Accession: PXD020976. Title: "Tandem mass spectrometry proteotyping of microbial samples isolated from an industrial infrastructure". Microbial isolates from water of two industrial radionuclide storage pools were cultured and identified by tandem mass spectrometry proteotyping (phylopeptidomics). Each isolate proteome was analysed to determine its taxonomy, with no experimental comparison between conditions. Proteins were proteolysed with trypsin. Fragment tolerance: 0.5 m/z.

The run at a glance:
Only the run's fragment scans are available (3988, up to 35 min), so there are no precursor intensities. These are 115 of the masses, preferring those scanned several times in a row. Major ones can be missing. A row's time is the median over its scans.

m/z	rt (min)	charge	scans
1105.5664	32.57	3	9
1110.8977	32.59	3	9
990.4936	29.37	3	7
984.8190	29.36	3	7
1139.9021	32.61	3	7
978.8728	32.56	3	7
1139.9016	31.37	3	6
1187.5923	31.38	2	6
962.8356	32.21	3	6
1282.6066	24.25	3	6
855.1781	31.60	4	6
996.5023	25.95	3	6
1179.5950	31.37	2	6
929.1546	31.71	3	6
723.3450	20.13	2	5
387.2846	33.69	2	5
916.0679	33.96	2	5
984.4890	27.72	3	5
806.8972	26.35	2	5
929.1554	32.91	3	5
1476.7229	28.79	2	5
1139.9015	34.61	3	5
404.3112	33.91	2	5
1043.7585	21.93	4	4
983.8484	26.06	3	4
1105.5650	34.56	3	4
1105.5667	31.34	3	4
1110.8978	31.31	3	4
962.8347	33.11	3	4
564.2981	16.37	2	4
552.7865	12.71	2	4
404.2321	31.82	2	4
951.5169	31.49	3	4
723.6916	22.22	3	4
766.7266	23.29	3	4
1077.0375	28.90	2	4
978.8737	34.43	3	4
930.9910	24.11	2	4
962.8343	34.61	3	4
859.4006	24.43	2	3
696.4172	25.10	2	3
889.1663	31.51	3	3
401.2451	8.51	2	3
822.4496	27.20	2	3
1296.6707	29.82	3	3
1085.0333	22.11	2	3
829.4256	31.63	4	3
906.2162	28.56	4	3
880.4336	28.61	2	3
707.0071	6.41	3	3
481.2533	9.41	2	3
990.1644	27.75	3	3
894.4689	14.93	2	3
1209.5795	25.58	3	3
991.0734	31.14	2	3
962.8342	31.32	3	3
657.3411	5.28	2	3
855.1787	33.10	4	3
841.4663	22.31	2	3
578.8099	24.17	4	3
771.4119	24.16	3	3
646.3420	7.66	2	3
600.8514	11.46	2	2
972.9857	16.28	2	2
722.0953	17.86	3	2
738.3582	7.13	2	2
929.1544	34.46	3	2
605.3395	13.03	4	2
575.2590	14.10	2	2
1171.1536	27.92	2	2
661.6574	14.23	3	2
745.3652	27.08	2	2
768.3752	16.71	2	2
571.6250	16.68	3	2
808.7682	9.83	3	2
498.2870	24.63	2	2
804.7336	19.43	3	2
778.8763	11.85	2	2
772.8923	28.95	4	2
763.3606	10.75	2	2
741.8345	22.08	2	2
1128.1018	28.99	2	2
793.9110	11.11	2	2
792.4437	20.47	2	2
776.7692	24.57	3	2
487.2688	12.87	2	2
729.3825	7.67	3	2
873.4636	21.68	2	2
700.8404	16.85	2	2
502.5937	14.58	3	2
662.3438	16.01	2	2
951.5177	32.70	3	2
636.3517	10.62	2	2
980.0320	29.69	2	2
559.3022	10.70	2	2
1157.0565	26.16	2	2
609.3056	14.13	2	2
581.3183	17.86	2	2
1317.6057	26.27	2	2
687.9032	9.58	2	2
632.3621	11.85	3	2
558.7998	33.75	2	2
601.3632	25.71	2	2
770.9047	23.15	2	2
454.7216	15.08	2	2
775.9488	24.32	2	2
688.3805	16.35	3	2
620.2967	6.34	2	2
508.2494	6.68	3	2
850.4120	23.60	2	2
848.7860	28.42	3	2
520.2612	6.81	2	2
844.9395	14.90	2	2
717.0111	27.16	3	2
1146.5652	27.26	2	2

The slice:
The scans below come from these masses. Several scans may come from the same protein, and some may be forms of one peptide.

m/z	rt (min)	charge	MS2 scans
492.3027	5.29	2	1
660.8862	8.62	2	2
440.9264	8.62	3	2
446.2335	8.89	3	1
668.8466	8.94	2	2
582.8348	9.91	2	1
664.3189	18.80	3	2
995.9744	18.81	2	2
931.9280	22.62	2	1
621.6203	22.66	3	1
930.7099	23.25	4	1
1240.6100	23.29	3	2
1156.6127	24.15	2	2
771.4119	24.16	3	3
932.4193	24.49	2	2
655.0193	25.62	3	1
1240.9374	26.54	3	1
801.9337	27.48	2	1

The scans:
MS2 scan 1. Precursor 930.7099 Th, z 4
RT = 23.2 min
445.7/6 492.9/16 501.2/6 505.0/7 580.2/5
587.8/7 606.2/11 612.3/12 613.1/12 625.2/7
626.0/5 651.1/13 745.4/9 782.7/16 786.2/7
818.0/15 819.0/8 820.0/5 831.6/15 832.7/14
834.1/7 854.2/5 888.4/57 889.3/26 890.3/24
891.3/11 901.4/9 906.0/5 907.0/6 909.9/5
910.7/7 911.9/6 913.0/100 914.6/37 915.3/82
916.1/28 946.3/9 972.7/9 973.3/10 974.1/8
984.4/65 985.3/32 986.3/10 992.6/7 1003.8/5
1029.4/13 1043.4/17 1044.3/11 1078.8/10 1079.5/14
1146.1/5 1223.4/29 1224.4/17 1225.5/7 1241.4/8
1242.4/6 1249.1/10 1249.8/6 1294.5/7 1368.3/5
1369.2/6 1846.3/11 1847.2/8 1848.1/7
Likeliest peptide: NGFWTPATANAQC[Carbamidomethyl]DGALAPAAAPTAAPAAPAAPVVSSEK 90%
Source protein: OmpA family protein (GJQ57_20120, A0A7X2LCD6, Ralstonia pickettii)
Fragment assignments: y10 (984.4), y10 isotope (985.3), y13 (1223.4), y13 isotope (1224.4), b21++ or b10-NH3 (1043.4), y17++ (782.7), y10++ (492.9), y18++ (818.0), y23++ (1029.4), y13++ (612.3), b5 (606.2), y22++ (973.3), b22++ (1078.8), b26++ (1249.1), y7 (745.4), b9 (946.3), b12-H2O (1241.4), b4 (505.0), y14 (1294.5)

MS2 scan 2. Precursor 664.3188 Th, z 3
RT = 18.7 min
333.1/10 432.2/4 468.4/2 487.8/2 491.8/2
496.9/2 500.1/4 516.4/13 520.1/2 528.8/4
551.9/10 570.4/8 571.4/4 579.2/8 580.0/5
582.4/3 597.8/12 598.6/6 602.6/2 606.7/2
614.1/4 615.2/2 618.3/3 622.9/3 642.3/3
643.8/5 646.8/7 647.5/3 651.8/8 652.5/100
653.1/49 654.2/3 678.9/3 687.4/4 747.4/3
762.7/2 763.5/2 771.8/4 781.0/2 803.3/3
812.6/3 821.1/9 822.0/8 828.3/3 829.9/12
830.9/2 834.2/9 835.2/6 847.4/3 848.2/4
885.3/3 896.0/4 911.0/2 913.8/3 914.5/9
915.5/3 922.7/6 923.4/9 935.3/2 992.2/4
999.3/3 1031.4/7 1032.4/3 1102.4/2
Likeliest peptide: KAVNDNWGNGTSEWVWK 99%
Source protein: OmpA family protein (GJQ57_20120, A0A7X2LCD6, Ralstonia pickettii)
Fragment assignments: b15++ (829.9), y2 (333.1), y6 (834.2), b15-H2O++ (821.1), b11++ (579.2), y6 isotope (835.2), b10++ (528.8), y3 (432.2), b13++ (687.4), b7 (828.3), y5 (747.4), b6 (642.3), y10++ (582.4), b8 (885.3), y4 (618.3), b12++ (622.9), y8++ (496.9), y7 (935.3)

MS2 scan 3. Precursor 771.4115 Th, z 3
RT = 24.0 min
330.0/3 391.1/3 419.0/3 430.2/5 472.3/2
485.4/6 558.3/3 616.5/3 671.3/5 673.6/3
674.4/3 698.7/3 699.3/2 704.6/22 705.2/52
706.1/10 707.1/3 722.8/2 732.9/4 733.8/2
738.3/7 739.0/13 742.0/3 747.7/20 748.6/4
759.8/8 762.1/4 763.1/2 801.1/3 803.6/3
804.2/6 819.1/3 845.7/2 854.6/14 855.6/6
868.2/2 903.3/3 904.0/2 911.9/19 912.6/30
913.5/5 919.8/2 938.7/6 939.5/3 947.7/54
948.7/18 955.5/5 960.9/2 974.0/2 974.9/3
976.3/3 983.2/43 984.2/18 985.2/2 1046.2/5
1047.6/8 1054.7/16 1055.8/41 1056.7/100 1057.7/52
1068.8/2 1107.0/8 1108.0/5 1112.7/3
Likeliest peptide: VTFAADTLFDFDKAVLKPEGK 99%
Source protein: OmpA family protein (GJQ57_20120, A0A7X2LCD6, Ralstonia pickettii)
Fragment assignments: y19++ (1056.7), y17++ (947.7), y18++ (983.2), y13++ (747.7), y16++ (911.9), y15++ (854.6), y19-H2O++ (1047.6), y20++ (1107.0), y14++ (804.2), y6 (671.3), y4 (430.2), y5 (558.3), y11++ (616.5), b5-H2O (472.3)

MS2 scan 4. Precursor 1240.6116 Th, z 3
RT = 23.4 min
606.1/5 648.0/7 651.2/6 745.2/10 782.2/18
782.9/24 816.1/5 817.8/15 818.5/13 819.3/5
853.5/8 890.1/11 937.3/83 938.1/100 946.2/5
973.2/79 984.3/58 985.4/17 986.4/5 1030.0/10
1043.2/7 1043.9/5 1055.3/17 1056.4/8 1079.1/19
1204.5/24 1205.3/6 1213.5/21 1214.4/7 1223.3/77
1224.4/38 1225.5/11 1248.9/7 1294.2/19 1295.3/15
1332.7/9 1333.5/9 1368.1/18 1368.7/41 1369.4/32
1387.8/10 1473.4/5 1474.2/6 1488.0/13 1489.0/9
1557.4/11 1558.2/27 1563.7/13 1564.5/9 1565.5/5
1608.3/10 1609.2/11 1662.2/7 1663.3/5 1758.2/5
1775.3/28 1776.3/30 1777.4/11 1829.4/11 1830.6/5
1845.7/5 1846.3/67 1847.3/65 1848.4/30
The same neutral mass as scan 1, at another charge and at about the same time. Shared peaks include that scan's b26++, y7, y10, y13, y14, y17++, y18++ and y22++.
Likeliest peptide: NGFWTPATANAQC[Carbamidomethyl]DGALAPAAAPTAAPAAPAAPVVSSEK 99%
Source protein: OmpA family protein (GJQ57_20120, A0A7X2LCD6, Ralstonia pickettii)
Fragment assignments: y21++ (937.3), y22++ (973.2), y13 (1223.3), b18 (1846.3), b18 isotope (1847.3), y10 (984.3), b29++ (1368.7), y13 isotope (1224.4), b25-H2O++ (1204.5), b25++ (1213.5), b22++ (1079.1), y14 (1294.2), y17++ (782.2), y10 isotope (985.4), y11 (1055.3), y18++ (817.8), y14 isotope (1295.3), y17 (1563.7), b32++ (1488.0), y34++ (1557.4), b18-NH3 (1829.4), y7 (745.2), y30++ (1387.8), y35++ (1608.3), b28++ (1333.5), y17 isotope (1564.5), y11 isotope (1056.4), y19++ (853.5), b26++ (1248.9), y6 (648.0), y8 (816.1), b5 (606.1), y32++ (1473.4), b9 (946.2)

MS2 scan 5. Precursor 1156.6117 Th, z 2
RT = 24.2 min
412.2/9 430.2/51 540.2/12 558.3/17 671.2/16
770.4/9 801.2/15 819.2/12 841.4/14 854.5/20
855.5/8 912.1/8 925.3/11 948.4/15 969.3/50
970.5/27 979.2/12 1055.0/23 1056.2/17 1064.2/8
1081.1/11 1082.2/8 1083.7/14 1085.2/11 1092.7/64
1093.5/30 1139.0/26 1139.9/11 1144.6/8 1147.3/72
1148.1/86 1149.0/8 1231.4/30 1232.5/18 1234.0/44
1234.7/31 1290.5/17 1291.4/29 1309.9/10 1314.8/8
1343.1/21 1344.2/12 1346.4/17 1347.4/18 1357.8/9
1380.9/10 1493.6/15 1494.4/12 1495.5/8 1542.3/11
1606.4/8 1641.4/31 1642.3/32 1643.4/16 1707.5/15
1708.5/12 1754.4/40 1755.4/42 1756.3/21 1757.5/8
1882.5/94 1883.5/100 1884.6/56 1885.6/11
The same neutral mass as scan 3, in a different charge state and at about the same time. Recurring here: that scan's y4, y5, y6, y15++ and y16++.
Likeliest peptide: VTFAADTLFDFDKAVLKPEGK 99%
Source protein: OmpA family protein (GJQ57_20120, A0A7X2LCD6, Ralstonia pickettii)
Fragment assignments: b17 isotope (1883.5), b17 (1882.5), parent-H2O++ (1147.3), y4 (430.2), y9 (969.3), b16 isotope (1755.4), b16 (1754.4), b15 isotope (1642.3), b15 (1641.4), y11 (1231.4), y9 isotope (970.5), b19++ (1055.0), y15++ (854.5), y11 isotope (1232.5), y5 (558.3), y12 (1346.4), y6 (671.2), y13 (1493.6), b8-H2O (801.2), b9-H2O (948.4), y15 (1707.5), y8 (841.4), y13 isotope (1494.4), b8 (819.2), y15 isotope (1708.5), b10 (1081.1), b14 (1542.3), y7 (770.4), y16++ (912.1), y14 (1606.4), b10 isotope (1082.2), b10-NH3 (1064.2)

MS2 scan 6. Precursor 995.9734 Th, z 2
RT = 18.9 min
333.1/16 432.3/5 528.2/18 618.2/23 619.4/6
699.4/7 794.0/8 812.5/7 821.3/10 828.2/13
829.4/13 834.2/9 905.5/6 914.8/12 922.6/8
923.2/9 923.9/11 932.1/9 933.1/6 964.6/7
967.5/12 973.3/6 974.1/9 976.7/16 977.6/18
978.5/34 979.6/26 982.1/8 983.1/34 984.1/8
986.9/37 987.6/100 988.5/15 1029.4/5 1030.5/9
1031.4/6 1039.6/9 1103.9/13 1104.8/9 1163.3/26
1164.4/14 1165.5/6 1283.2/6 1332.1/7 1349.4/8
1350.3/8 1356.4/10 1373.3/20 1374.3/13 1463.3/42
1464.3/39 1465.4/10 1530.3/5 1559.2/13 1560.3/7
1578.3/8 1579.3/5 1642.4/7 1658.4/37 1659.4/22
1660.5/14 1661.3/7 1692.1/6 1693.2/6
Same neutral mass as scan 2, at another charge and at about the same time. Recurring here: that scan's b7, y2, y3, y4 and y6.
Likeliest peptide: KAVNDNWGNGTSEWVWK 99%
Source protein: OmpA family protein (GJQ57_20120, A0A7X2LCD6, Ralstonia pickettii)
Fragment assignments: parent-NH3++ (987.6), y12 (1463.3), y12 isotope (1464.3), parent-H2O++ (986.9), b15 (1658.4), y10 (1163.3), y4 (618.2), b15 isotope (1659.4), b13 (1373.3), b5 (528.2), y2 (333.1), y10 isotope (1164.4), b13 isotope (1374.3), b14 (1559.2), b7 (828.2), b13-NH3 (1356.4), y6 (834.2), y16++ (932.1), b9-NH3 (982.1), y11 (1349.4), y13 (1578.3), y4 isotope (619.4), y13 isotope (1579.3), y3 (432.3)

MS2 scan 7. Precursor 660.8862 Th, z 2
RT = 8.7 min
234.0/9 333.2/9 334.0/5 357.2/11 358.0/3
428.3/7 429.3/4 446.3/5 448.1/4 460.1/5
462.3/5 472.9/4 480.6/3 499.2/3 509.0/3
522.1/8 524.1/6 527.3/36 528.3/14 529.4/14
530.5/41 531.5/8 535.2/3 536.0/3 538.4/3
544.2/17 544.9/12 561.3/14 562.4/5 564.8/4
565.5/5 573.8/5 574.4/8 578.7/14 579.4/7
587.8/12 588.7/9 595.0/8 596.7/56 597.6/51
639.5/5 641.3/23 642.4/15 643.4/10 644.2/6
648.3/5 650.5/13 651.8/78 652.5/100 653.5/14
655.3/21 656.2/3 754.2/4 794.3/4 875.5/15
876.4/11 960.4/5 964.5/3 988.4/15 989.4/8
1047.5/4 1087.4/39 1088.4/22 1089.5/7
Likeliest peptide: RAEAVKGYLVSK 99%
Source protein: OmpA family protein (GJQ57_20120, A0A7X2LCD6, Ralstonia pickettii)
Fragment assignments: parent-H2O++ (651.8), b5 (527.3), b6 (655.3), b8 (875.5), b9 (988.4), b5 isotope (528.3), b11++ (587.8), b3 (357.2), y3 (333.2), y2 (234.0), b9 isotope (989.4), y6-H2O (648.3), y4 (446.3), y7 (794.3), y9 (964.5), a5 (499.2), b6 isotope (656.2), b3 isotope (358.0)

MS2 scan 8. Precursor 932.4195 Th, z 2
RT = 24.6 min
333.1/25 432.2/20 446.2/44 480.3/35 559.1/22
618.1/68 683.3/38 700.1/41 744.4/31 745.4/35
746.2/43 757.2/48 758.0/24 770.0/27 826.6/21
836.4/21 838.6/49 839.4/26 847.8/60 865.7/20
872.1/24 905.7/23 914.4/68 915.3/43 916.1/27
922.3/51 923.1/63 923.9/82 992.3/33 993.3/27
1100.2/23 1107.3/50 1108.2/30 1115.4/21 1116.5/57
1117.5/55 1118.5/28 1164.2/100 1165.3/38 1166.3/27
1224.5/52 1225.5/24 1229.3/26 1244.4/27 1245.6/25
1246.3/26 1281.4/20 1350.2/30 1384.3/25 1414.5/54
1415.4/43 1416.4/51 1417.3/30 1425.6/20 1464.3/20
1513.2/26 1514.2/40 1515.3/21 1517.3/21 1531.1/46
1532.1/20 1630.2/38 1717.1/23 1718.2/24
Relative to scan 6, this peptide measures about 127.11 Da lighter. Recurring here: scan 6's y2, y3 and y4. Shifted by that mass: that scan's b13 to 1246.3 (b12 here).
Likeliest peptide: AVNDNWGN[Deamidated]GTSEWVWK 95%
Source protein: OmpA family protein (GJQ57_20120, A0A7X2LCD6, Ralstonia pickettii)
Fragment assignments: y10 (1164.2), y4 (618.1), parent-H2O++ (923.1), y9 (1107.3), b7 (757.2), b6 (700.1), y10 isotope (1165.3), y8 (992.3), y9 isotope (1108.2), b12-NH3 (1229.3), b12 (1246.3), y2 (333.1), b8 (872.1), b7 isotope (758.0), b11-NH3 (1100.2), y3 (432.2)

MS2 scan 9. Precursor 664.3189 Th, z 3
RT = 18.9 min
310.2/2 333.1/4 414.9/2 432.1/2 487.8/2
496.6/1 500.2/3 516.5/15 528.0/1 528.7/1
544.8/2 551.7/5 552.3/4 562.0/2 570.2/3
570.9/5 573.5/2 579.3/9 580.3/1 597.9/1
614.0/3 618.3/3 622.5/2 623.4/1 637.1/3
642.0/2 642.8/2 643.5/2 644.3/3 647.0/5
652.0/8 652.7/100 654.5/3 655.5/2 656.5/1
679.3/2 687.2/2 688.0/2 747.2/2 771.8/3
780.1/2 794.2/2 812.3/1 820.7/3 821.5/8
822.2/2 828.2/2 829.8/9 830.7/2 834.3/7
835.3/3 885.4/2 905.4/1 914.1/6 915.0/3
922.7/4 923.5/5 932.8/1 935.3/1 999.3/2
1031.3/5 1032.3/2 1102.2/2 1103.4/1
The same precursor as scan 2 and at about the same time. Shared peaks include that scan's b7, b11++, b15++, y2, y4 and y6.
Likeliest peptide: KAVNDNWGNGTSEWVWK 99%
Source protein: OmpA family protein (GJQ57_20120, A0A7X2LCD6, Ralstonia pickettii)
Fragment assignments: b15++ (829.8), b11++ (579.3), y6 (834.3), y2 (333.1), y6 isotope (835.3), y4 (618.3), b7 (828.2)

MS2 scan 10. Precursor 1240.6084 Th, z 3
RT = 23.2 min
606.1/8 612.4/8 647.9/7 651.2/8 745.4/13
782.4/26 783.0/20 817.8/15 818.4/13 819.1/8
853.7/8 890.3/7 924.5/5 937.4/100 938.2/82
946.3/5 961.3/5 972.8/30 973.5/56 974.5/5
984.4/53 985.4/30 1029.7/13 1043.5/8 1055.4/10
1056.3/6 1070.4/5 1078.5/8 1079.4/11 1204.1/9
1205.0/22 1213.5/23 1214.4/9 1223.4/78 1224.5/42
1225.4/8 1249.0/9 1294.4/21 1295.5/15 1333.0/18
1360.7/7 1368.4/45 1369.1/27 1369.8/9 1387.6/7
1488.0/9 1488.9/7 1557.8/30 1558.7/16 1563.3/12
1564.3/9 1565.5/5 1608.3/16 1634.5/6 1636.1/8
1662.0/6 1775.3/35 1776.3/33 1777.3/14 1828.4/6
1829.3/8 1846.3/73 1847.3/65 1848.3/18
Same neutral mass as scan 1, in a different charge state and at about the same time. Recurring here: scan 1's y7, y10, y13, y13++, y14, y17++, y18++ and y23++.
Likeliest peptide: NGFWTPATANAQC[Carbamidomethyl]DGALAPAAAPTAAPAAPAAPVVSSEK 90%
Source protein: OmpA family protein (GJQ57_20120, A0A7X2LCD6, Ralstonia pickettii)
Fragment assignments: y21++ (937.4), y13 (1223.4), y10 (984.4), b29++ (1368.4), y13 isotope (1224.5), y37++ (1775.3), y34++ (1557.8), y22++ (972.8), y10 isotope (985.4), y17++ (782.4), b25++ (1213.5), y14 (1294.4), b28++ (1333.0), y35++ (1608.3), y14 isotope (1295.5), y18++ (817.8), y7 (745.4), y23++ (1029.7), y17 or a15 (1563.3), b22++ (1079.4), y11 (1055.4), b26++ (1249.0), b32++ (1488.0), b35++ (1636.1), b21++ (1043.5), b5 (606.1), y13++ (612.4), y19++ (853.7), y30++ (1387.6), y11 isotope (1056.3), b9 (946.3)

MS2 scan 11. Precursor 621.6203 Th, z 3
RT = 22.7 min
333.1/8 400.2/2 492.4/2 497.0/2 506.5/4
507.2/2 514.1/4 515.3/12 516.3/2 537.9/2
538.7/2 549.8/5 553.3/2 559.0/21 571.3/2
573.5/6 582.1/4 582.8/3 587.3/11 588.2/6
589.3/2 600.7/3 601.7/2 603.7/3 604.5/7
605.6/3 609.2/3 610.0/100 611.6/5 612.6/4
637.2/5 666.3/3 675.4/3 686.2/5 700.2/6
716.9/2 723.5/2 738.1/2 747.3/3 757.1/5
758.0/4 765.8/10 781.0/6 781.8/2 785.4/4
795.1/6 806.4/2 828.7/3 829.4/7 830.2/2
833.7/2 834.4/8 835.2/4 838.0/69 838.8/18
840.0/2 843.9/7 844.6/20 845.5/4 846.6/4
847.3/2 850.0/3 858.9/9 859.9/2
Compared with scan 6, this peptide measures about 128.09 Da lighter. The peaks in common include that scan's y2 and y6. Shifted by that mass: that scan's b7 to 700.2 (b6 here).
Likeliest peptide: AVNDNWGNGTSEWVWK 99%
Source protein: OmpA family protein (GJQ57_20120, A0A7X2LCD6, Ralstonia pickettii)
Fragment assignments: y14-H2O++ (838.0), b11++ (559.0), b10++ (515.3), b14++ (765.8), b15++ (858.9), y6 (834.4), y2 (333.1), b6 (700.2), y6 isotope (835.2), b5 (514.1), y5 (747.3)

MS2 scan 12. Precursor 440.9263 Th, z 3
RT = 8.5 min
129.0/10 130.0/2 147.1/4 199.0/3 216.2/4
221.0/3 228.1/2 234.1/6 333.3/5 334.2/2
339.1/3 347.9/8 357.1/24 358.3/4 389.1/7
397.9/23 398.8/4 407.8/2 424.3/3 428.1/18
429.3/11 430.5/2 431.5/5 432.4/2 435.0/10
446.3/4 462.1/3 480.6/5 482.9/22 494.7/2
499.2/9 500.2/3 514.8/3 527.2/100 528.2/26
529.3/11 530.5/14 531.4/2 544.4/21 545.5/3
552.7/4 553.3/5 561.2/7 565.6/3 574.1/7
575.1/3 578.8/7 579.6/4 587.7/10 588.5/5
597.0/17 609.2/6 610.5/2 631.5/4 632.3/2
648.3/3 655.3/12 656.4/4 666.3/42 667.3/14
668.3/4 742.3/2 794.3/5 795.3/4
Same neutral mass as scan 7, at another charge and at about the same time. Recurring here: scan 7's b3, b5, b6, b11++, y2 and y4.
Likeliest peptide: RAEAVKGYLVSK 99%
Source protein: OmpA family protein (GJQ57_20120, A0A7X2LCD6, Ralstonia pickettii)
Fragment assignments: b5 (527.2), y6 (666.3), b5 isotope (528.2), b3 (357.1), y7++ (397.9), y9++ (482.9), b10++ (544.4), b4 (428.1), y6 isotope (667.3), b6 (655.3), y1-H2O or a1 (129.0), b11++ (587.7), parent-H2O+++ (435.0), b7-H2O++ (347.9), y2 (234.1), y5 (609.2), y1 (147.1), b3 isotope (358.3), b6 isotope (656.4), y4 (446.3), b3-H2O (339.1), b9++ (494.7), b2 (228.1)

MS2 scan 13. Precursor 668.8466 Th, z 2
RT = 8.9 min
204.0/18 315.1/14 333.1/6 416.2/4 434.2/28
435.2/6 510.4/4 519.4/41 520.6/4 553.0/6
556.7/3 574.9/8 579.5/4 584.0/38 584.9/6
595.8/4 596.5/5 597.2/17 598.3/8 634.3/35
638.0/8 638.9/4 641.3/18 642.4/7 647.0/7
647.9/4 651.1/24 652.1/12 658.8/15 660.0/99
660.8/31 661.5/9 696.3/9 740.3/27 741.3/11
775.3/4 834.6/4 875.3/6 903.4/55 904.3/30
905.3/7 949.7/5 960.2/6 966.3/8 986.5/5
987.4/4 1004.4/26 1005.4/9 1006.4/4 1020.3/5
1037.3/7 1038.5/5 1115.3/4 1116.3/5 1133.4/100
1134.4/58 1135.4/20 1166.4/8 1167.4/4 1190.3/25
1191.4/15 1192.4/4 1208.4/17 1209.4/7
Likeliest peptide: GIEANRVYTEGK 99%
Source protein: OmpA family protein (GJQ57_20120, A0A7X2LCD6, Ralstonia pickettii)
Fragment assignments: b10 (1133.4), parent-H2O++ (660.0), b10 isotope (1134.4), b8 (903.4), y9++ (519.4), y10++ (584.0), b8 isotope (904.3), y4 (434.2), b7 (740.3), b9 (1004.4), b6 (641.3), y2 (204.0), y5 (597.2), y3-H2O (315.1), b7 isotope (741.3), y6 (696.3), b9 isotope (1005.4), y10-H2O++ (574.9), y8 (966.3), y5 isotope (598.3), b6 isotope (642.4), y3 (333.1), y4 isotope (435.2), b10-NH3 (1116.3), y9-NH3 (1020.3), b9-H2O (986.5), y4-H2O (416.2)

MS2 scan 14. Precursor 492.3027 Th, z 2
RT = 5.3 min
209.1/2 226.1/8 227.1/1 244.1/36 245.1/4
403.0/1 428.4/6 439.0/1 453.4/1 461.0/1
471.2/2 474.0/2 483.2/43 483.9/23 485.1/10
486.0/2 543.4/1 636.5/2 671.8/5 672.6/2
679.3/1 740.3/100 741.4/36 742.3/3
Likeliest peptide: RQLKVDPK 60%; else another sequence or form 40%
Source protein: OmpA family protein (GJQ57_20120, A0A7X2LCD6, Ralstonia pickettii), if the peptide is right
Fragment assignments: b6 (740.3), parent-H2O++ (483.2), y2 (244.1), b6 isotope (741.4), y2-H2O (226.1)

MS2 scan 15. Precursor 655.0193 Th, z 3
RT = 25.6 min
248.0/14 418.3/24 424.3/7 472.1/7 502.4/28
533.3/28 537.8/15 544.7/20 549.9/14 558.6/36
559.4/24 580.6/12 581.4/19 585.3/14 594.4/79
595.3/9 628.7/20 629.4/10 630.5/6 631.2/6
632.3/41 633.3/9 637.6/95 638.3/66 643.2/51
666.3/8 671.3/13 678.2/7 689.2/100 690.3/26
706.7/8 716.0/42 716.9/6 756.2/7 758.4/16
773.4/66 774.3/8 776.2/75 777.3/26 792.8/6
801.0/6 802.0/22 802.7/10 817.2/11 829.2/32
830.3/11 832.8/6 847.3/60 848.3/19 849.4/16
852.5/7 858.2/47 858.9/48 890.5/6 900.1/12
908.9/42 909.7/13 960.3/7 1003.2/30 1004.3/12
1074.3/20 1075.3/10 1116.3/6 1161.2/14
Likeliest peptide: MTKTELIDAIASGVDGLTK 99%
Source protein: DNA-binding protein HU-beta (hupB_2, A0A1C0XHZ1, Ralstonia pickettii)
Fragment assignments: y7 (689.2), b12++ (637.6), b11++ (594.4), y8 (776.2), b15++ (773.4), y9 (847.3), b17++ (858.9), b18++ (908.9), b14++ (716.0), y6 (632.3), b10++ (558.6), b9 (1003.2), y5 (533.3), b9++ (502.4), y8 isotope (777.3), y7 isotope (690.3), y4 (418.3), y16++ or b16++ (802.0), b12-H2O++ (628.7), y9 isotope (848.3), y2 (248.0), b10-H2O++ (549.9), b11-H2O++ (585.3), y7-H2O (671.3), b18-H2O++ (900.1), b9 isotope (1004.3), b7 (817.2), y6 isotope (633.3), b13++ (666.3), y9++ (424.3), y10 (960.3), b10 (1116.3)

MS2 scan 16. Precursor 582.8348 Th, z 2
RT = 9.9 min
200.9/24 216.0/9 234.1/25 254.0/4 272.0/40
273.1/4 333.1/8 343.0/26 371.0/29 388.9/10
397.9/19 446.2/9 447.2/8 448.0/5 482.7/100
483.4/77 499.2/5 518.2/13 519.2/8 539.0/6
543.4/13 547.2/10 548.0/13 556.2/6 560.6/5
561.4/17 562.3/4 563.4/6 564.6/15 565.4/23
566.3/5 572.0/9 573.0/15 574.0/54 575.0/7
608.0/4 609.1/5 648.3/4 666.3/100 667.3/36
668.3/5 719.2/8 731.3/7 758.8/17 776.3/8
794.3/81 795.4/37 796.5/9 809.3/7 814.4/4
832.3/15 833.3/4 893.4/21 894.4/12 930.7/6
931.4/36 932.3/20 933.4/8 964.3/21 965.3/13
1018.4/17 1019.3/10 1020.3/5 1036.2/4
Compared with scan 12, this peptide measures about 156.10 Da lighter. Recurring here: that scan's y2, y4, y5, y6, y7++ and y9++. Moved by the same mass: scan 12's b3 to 200.9 (b2 here), b4 to 272.0 (b3 here), b5 to 371.0 (b4 here), b6 to 499.2 (b5 here).
Likeliest peptide: AEAVKGYLVSK 99%
Source protein: OmpA family protein (GJQ57_20120, A0A7X2LCD6, Ralstonia pickettii)
Fragment assignments: y9++ (482.7), y6 (666.3), y7 (794.3), parent-H2O++ (574.0), b3 (272.0), y7 isotope (795.4), b9 (931.4), y6 isotope (667.3), b4 (371.0), a4 (343.0), y2 (234.1), b2 (200.9), y8 (893.4), b9 isotope (932.3), y7++ (397.9), b10 (1018.4), b8 (832.3), y8 isotope (894.4), b10 isotope (1019.3), y10++ (547.2), y2-H2O (216.0), y4 (446.2), y3 (333.1), y7-H2O (776.3), b7 (719.2), b6 (556.2), b5 (499.2), y5 (609.1), b8 isotope (833.3), y6-H2O (648.3), b8-H2O (814.4), b3-H2O (254.0)

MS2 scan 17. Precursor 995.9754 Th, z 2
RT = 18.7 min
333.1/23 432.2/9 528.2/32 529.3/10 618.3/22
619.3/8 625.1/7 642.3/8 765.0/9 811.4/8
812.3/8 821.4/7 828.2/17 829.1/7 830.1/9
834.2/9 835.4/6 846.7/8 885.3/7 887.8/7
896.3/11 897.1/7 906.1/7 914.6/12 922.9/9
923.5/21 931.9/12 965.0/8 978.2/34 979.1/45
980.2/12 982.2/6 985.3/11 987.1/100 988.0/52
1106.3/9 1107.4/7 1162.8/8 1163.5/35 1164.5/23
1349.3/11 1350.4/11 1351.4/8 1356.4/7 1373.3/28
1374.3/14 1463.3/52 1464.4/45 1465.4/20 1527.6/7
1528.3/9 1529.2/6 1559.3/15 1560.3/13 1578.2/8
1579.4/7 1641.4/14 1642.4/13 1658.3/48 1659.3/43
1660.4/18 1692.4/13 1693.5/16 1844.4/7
Same neutral mass as scan 9, in a different charge state and at about the same time. Recurring here: that scan's b7, y2, y4 and y6.
Likeliest peptide: KAVNDNWGNGTSEWVWK 99%
Source protein: OmpA family protein (GJQ57_20120, A0A7X2LCD6, Ralstonia pickettii)
Fragment assignments: parent-H2O++ (987.1), y12 (1463.3), b15 (1658.3), y12 isotope (1464.4), b15 isotope (1659.3), y10 (1163.5), b5 (528.2), b13 (1373.3), y10 isotope (1164.5), y2 (333.1), y4 (618.3), b7 (828.2), y14 isotope (1693.5), b14 (1559.3), b15-NH3 (1641.4), b13 isotope (1374.3), b14 isotope (1560.3), y14 (1692.4), b15-NH3 isotope (1642.4), y16++ (931.9), y11 (1349.3), y15++ (896.3), y11 isotope (1350.4), b5 isotope (529.3), b16++ or y16-H2O++ (922.9), y3 (432.2), y9 (1106.3), y6 (834.2), b6 (642.3), y14++ (846.7), y13 (1578.2), y4 isotope (619.3), y13 isotope (1579.4), b7 isotope (829.1), b13-NH3 (1356.4), b6-NH3 (625.1), b8 (885.3), y9 isotope (1107.4), b9-NH3 (982.2)

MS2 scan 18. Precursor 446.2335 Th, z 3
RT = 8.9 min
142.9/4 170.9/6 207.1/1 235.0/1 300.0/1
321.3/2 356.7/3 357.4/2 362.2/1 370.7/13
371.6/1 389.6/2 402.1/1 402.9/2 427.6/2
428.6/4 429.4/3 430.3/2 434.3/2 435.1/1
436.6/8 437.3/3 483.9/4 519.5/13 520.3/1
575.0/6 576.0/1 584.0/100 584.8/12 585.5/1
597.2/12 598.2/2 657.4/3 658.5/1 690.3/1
Same neutral mass as scan 13, in a different charge state and at about the same time. Shared peaks include that scan's y4, y5, y9++ and y10++.
Likeliest peptide: GIEANRVYTEGK 99%
Source protein: OmpA family protein (GJQ57_20120, A0A7X2LCD6, Ralstonia pickettii)
Fragment assignments: y10++ (584.0), y9++ (519.5), b7++ (370.7), y5 (597.2), b2 (170.9), y8++ (483.9), a2 (142.9), y5 isotope (598.2), y4 (434.3), y10+++ (389.6)

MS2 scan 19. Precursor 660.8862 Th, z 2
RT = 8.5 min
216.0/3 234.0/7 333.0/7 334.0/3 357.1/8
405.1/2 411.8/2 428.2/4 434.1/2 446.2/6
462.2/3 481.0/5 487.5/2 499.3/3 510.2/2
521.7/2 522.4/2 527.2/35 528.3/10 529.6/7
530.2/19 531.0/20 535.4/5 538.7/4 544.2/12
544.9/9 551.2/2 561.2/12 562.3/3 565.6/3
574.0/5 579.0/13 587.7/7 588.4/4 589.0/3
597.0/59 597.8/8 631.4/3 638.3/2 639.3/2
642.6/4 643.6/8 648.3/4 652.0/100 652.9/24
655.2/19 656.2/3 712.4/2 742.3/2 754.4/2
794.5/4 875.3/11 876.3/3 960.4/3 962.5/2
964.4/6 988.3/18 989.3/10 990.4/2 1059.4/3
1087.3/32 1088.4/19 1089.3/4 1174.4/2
Same precursor as scan 7 and at about the same time. Shared peaks include scan 7's b5, b6, b8, b9, y2, y3, y4 and y9.
Likeliest peptide: RAEAVKGYLVSK 99%
Source protein: OmpA family protein (GJQ57_20120, A0A7X2LCD6, Ralstonia pickettii)
Fragment assignments: parent-H2O++ (652.0), b5 (527.2), b10 (1087.3), b10 isotope (1088.4), b6 (655.2), b9 (988.3), b10++ (544.2), b8 (875.3), b5 isotope (528.3), b9 isotope (989.3), b3 (357.1), y2 (234.0), y3 (333.0), y9 (964.4), y4 (446.2), y6-H2O (648.3), y2-H2O (216.0), b6 isotope (656.2), a9 (960.4), b7 (712.4), b6-NH3 (638.3), b5-NH3 (510.2)

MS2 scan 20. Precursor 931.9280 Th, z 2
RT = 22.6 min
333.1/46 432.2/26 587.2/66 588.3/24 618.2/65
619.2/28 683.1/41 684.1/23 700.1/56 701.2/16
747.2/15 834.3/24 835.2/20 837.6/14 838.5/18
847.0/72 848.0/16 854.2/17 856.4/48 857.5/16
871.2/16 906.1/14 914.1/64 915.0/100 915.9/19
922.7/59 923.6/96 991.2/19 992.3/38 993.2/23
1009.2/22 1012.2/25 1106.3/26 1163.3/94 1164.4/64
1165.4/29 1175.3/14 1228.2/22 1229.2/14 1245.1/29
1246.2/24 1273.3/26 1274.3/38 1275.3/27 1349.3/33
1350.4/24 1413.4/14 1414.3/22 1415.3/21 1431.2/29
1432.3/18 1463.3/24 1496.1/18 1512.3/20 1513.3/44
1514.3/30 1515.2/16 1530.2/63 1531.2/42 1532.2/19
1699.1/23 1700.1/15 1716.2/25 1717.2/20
The same neutral mass as scan 11, at another charge and at about the same time. Shared peaks include that scan's b6, y2, y5 and y6.
Likeliest peptide: AVNDNWGNGTSEWVWK 99%
Source protein: OmpA family protein (GJQ57_20120, A0A7X2LCD6, Ralstonia pickettii)
Fragment assignments: parent-NH3++ (923.6), y10 (1163.3), y14++ (847.0), y4 (618.2), y10 isotope (1164.4), parent-H2O++ (922.7), b6 (700.1), y2 (333.1), b6-NH3 (683.1), y8 (992.3), y11 (1349.3), b12 (1245.1), b13 (1431.2), y4 isotope (619.2), y3 (432.2), y9 (1106.3), b10-NH3 (1012.2), b12 isotope (1246.2), y6 (834.3), y11 isotope (1350.4), y12 (1463.3), b6-NH3 isotope (684.1), y8 isotope (993.2), b12-NH3 (1228.2), b13-NH3 (1414.3), b13-NH3 isotope (1415.3), b13 isotope (1432.3), b8-NH3 (854.2), b6 isotope (701.2), b8 (871.2), y5 (747.2), b12-NH3 isotope (1229.2), b13-H2O (1413.4)

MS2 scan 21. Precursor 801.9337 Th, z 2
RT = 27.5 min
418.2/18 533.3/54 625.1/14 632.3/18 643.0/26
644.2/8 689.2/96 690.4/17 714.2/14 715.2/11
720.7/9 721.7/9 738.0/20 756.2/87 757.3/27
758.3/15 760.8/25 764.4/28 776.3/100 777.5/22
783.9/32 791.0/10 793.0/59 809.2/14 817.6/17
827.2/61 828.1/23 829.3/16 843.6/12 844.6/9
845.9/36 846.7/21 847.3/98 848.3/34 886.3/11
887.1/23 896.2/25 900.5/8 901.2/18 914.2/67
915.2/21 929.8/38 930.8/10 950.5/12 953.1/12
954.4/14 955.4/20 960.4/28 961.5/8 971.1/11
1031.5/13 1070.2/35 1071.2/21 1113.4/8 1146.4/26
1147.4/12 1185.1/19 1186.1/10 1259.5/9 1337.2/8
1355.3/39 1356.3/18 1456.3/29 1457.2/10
Compared with scan 15, the neutral mass is about 360.18 Da lighter. Shared peaks include scan 15's y4, y5, y6, y7, y8, y9 and y10. Moved by the same mass: scan 15's b9 to 643.0 (b6 here), b10 to 756.2 (b7 here).
Likeliest peptide: TELIDAIASGVDGLTK 99%
Source protein: DNA-binding protein HU-beta (hupB_2, A0A1C0XHZ1, Ralstonia pickettii)
Fragment assignments: y8 (776.3), y9 (847.3), y7 (689.2), b7 (756.2), b9 (914.2), b8 (827.2), parent-H2O++ (793.0), y5 (533.3), b14 (1355.3), b11 (1070.2), y9 isotope (848.3), y10 (960.4), b7 isotope (757.3), y12 (1146.4), b6 (643.0), b9-H2O (896.2), b8 isotope (828.1), y8 isotope (777.5), b9 isotope (915.2), b11 isotope (1071.2), y4 (418.2), b14 isotope (1356.3), y6 (632.3), y7 isotope (690.4), b8-H2O (809.2), b6-H2O (625.1), y11 (1031.5), y12 isotope (1147.4), b10 (971.1), y13 (1259.5), b6 isotope (644.2), y10 isotope (961.5)

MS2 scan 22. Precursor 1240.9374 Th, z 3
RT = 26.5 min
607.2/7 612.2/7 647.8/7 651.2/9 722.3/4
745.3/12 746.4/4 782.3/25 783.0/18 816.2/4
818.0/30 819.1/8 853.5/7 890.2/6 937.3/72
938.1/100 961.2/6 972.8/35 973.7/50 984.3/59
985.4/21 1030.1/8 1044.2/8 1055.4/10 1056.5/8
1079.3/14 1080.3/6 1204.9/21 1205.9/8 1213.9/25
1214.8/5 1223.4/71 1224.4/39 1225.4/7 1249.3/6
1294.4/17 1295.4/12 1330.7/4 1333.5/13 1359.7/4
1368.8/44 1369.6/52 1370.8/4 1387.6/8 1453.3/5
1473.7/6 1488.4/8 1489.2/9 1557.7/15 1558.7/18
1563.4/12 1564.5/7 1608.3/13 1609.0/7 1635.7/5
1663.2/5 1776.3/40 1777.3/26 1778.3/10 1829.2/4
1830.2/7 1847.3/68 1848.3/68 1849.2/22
Compared with scan 4, the neutral mass is about 0.98 Da heavier. Recurring here: scan 4's y17++, y18++, y19++, y21++, y30++, y32++, y34++ and y35++.
Likeliest peptide: N[Deamidated]GFWTPATANAQC[Carbamidomethyl]DGALAPAAAPTAAPAAPAAPVVSSEK 90%
Source protein: OmpA family protein (GJQ57_20120, A0A7X2LCD6, Ralstonia pickettii)
Fragment assignments: y21++ (937.3), y13 (1223.4), y10 (984.3), b29++ (1369.6), y13 isotope (1224.4), y22++ or b19++ (972.8), y18++ (818.0), y17++ (782.3), b25++ (1213.9), y10 isotope (985.4), b25-H2O++ (1204.9), y14 (1294.4), y34++ (1557.7), b22++ (1079.3), y35++ (1608.3), b28++ (1333.5), y17 (1563.4), y7 (745.3), y14 isotope (1295.4), y11 (1055.4), b32++ (1488.4), y11 isotope (1056.5), y30++ (1387.6), y19++ (853.5), y17 isotope (1564.5), y13++ (612.2), y14++ (647.8), b5 (607.2), y32++ (1473.7), b26++ (1249.3), b31++ (1453.3), y7 isotope (746.4), y8 (816.2), y29++ (1330.7)

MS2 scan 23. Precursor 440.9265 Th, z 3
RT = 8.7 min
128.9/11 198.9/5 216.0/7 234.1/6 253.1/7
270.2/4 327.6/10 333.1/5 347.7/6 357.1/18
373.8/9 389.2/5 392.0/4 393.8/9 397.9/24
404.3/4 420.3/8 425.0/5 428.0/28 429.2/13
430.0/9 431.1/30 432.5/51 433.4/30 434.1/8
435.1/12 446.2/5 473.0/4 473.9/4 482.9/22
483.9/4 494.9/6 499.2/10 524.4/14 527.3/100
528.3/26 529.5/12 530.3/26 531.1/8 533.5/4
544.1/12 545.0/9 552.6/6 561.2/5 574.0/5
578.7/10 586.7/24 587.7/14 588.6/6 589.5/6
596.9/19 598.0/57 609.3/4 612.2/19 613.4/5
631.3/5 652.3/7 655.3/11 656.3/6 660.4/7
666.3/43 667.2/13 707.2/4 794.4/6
Same neutral mass as scan 7, in a different charge state and at about the same time. The peaks in common include that scan's b3, b5, b6, y2, y3, y4 and y7.
Likeliest peptide: RAEAVKGYLVSK 99%
Source protein: OmpA family protein (GJQ57_20120, A0A7X2LCD6, Ralstonia pickettii)
Fragment assignments: b5 (527.3), y6 (666.3), b4 (428.0), b5 isotope (528.3), y7++ (397.9), y9++ (482.9), b3 (357.1), y6 isotope (667.2), b10++ (544.1), parent-H2O+++ (435.1), b6 (655.3), a5 (499.2), b11-H2O++ (578.7), y2-H2O (216.0), y2 (234.1), y7 (794.4), b9++ (494.9), b6 isotope (656.3), y4 (446.2), y3 (333.1), y5 (609.3)

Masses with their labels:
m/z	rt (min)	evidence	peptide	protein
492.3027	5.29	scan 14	RQLKVDPK (uncertain)	OmpA family protein (A0A7X2LCD6), if the peptide is right
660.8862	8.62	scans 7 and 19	RAEAVKGYLVSK	OmpA family protein (A0A7X2LCD6)
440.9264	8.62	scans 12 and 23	RAEAVKGYLVSK	OmpA family protein (A0A7X2LCD6)
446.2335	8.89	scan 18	GIEANRVYTEGK	OmpA family protein (A0A7X2LCD6)
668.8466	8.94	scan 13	GIEANRVYTEGK	OmpA family protein (A0A7X2LCD6)
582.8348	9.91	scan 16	AEAVKGYLVSK	OmpA family protein (A0A7X2LCD6)
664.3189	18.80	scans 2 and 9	KAVNDNWGNGTSEWVWK	OmpA family protein (A0A7X2LCD6)
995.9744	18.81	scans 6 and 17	KAVNDNWGNGTSEWVWK	OmpA family protein (A0A7X2LCD6)
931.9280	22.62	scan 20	AVNDNWGNGTSEWVWK	OmpA family protein (A0A7X2LCD6)
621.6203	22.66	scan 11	AVNDNWGNGTSEWVWK	OmpA family protein (A0A7X2LCD6)
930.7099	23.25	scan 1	NGFWTPATANAQC[Carbamidomethyl]DGALAPAAAPTAAPAAPAAPVVSSEK	OmpA family protein (A0A7X2LCD6)
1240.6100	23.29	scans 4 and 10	NGFWTPATANAQC[Carbamidomethyl]DGALAPAAAPTAAPAAPAAPVVSSEK	OmpA family protein (A0A7X2LCD6)
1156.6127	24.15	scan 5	VTFAADTLFDFDKAVLKPEGK	OmpA family protein (A0A7X2LCD6)
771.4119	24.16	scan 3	VTFAADTLFDFDKAVLKPEGK	OmpA family protein (A0A7X2LCD6)
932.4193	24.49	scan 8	AVNDNWGN[Deamidated]GTSEWVWK	OmpA family protein (A0A7X2LCD6)
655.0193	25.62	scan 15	MTKTELIDAIASGVDGLTK	DNA-binding protein HU-beta (A0A1C0XHZ1)
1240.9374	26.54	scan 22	N[Deamidated]GFWTPATANAQC[Carbamidomethyl]DGALAPAAAPTAAPAAPAAPVVSSEK	OmpA family protein (A0A7X2LCD6)
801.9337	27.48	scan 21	TELIDAIASGVDGLTK	DNA-binding protein HU-beta (A0A1C0XHZ1)

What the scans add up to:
- Scans 1, 2, 3, 4, 5, 6, 7, 8, 9, 10, 11, 12, 13, 16, 17, 18, 19, 20, 22 and 23: 7 peptides of OmpA family protein (GJQ57_20120, A0A7X2LCD6, Ralstonia pickettii). These scans cover residues 30-46, 56-115 and 155-178 of its 218 residues. Scan 14 may belong here too.
- Scans 15 and 21: 2 peptides of DNA-binding protein HU-beta (hupB_2, A0A1C0XHZ1, Ralstonia pickettii). These scans cover residues 1-19 of its 92 residues.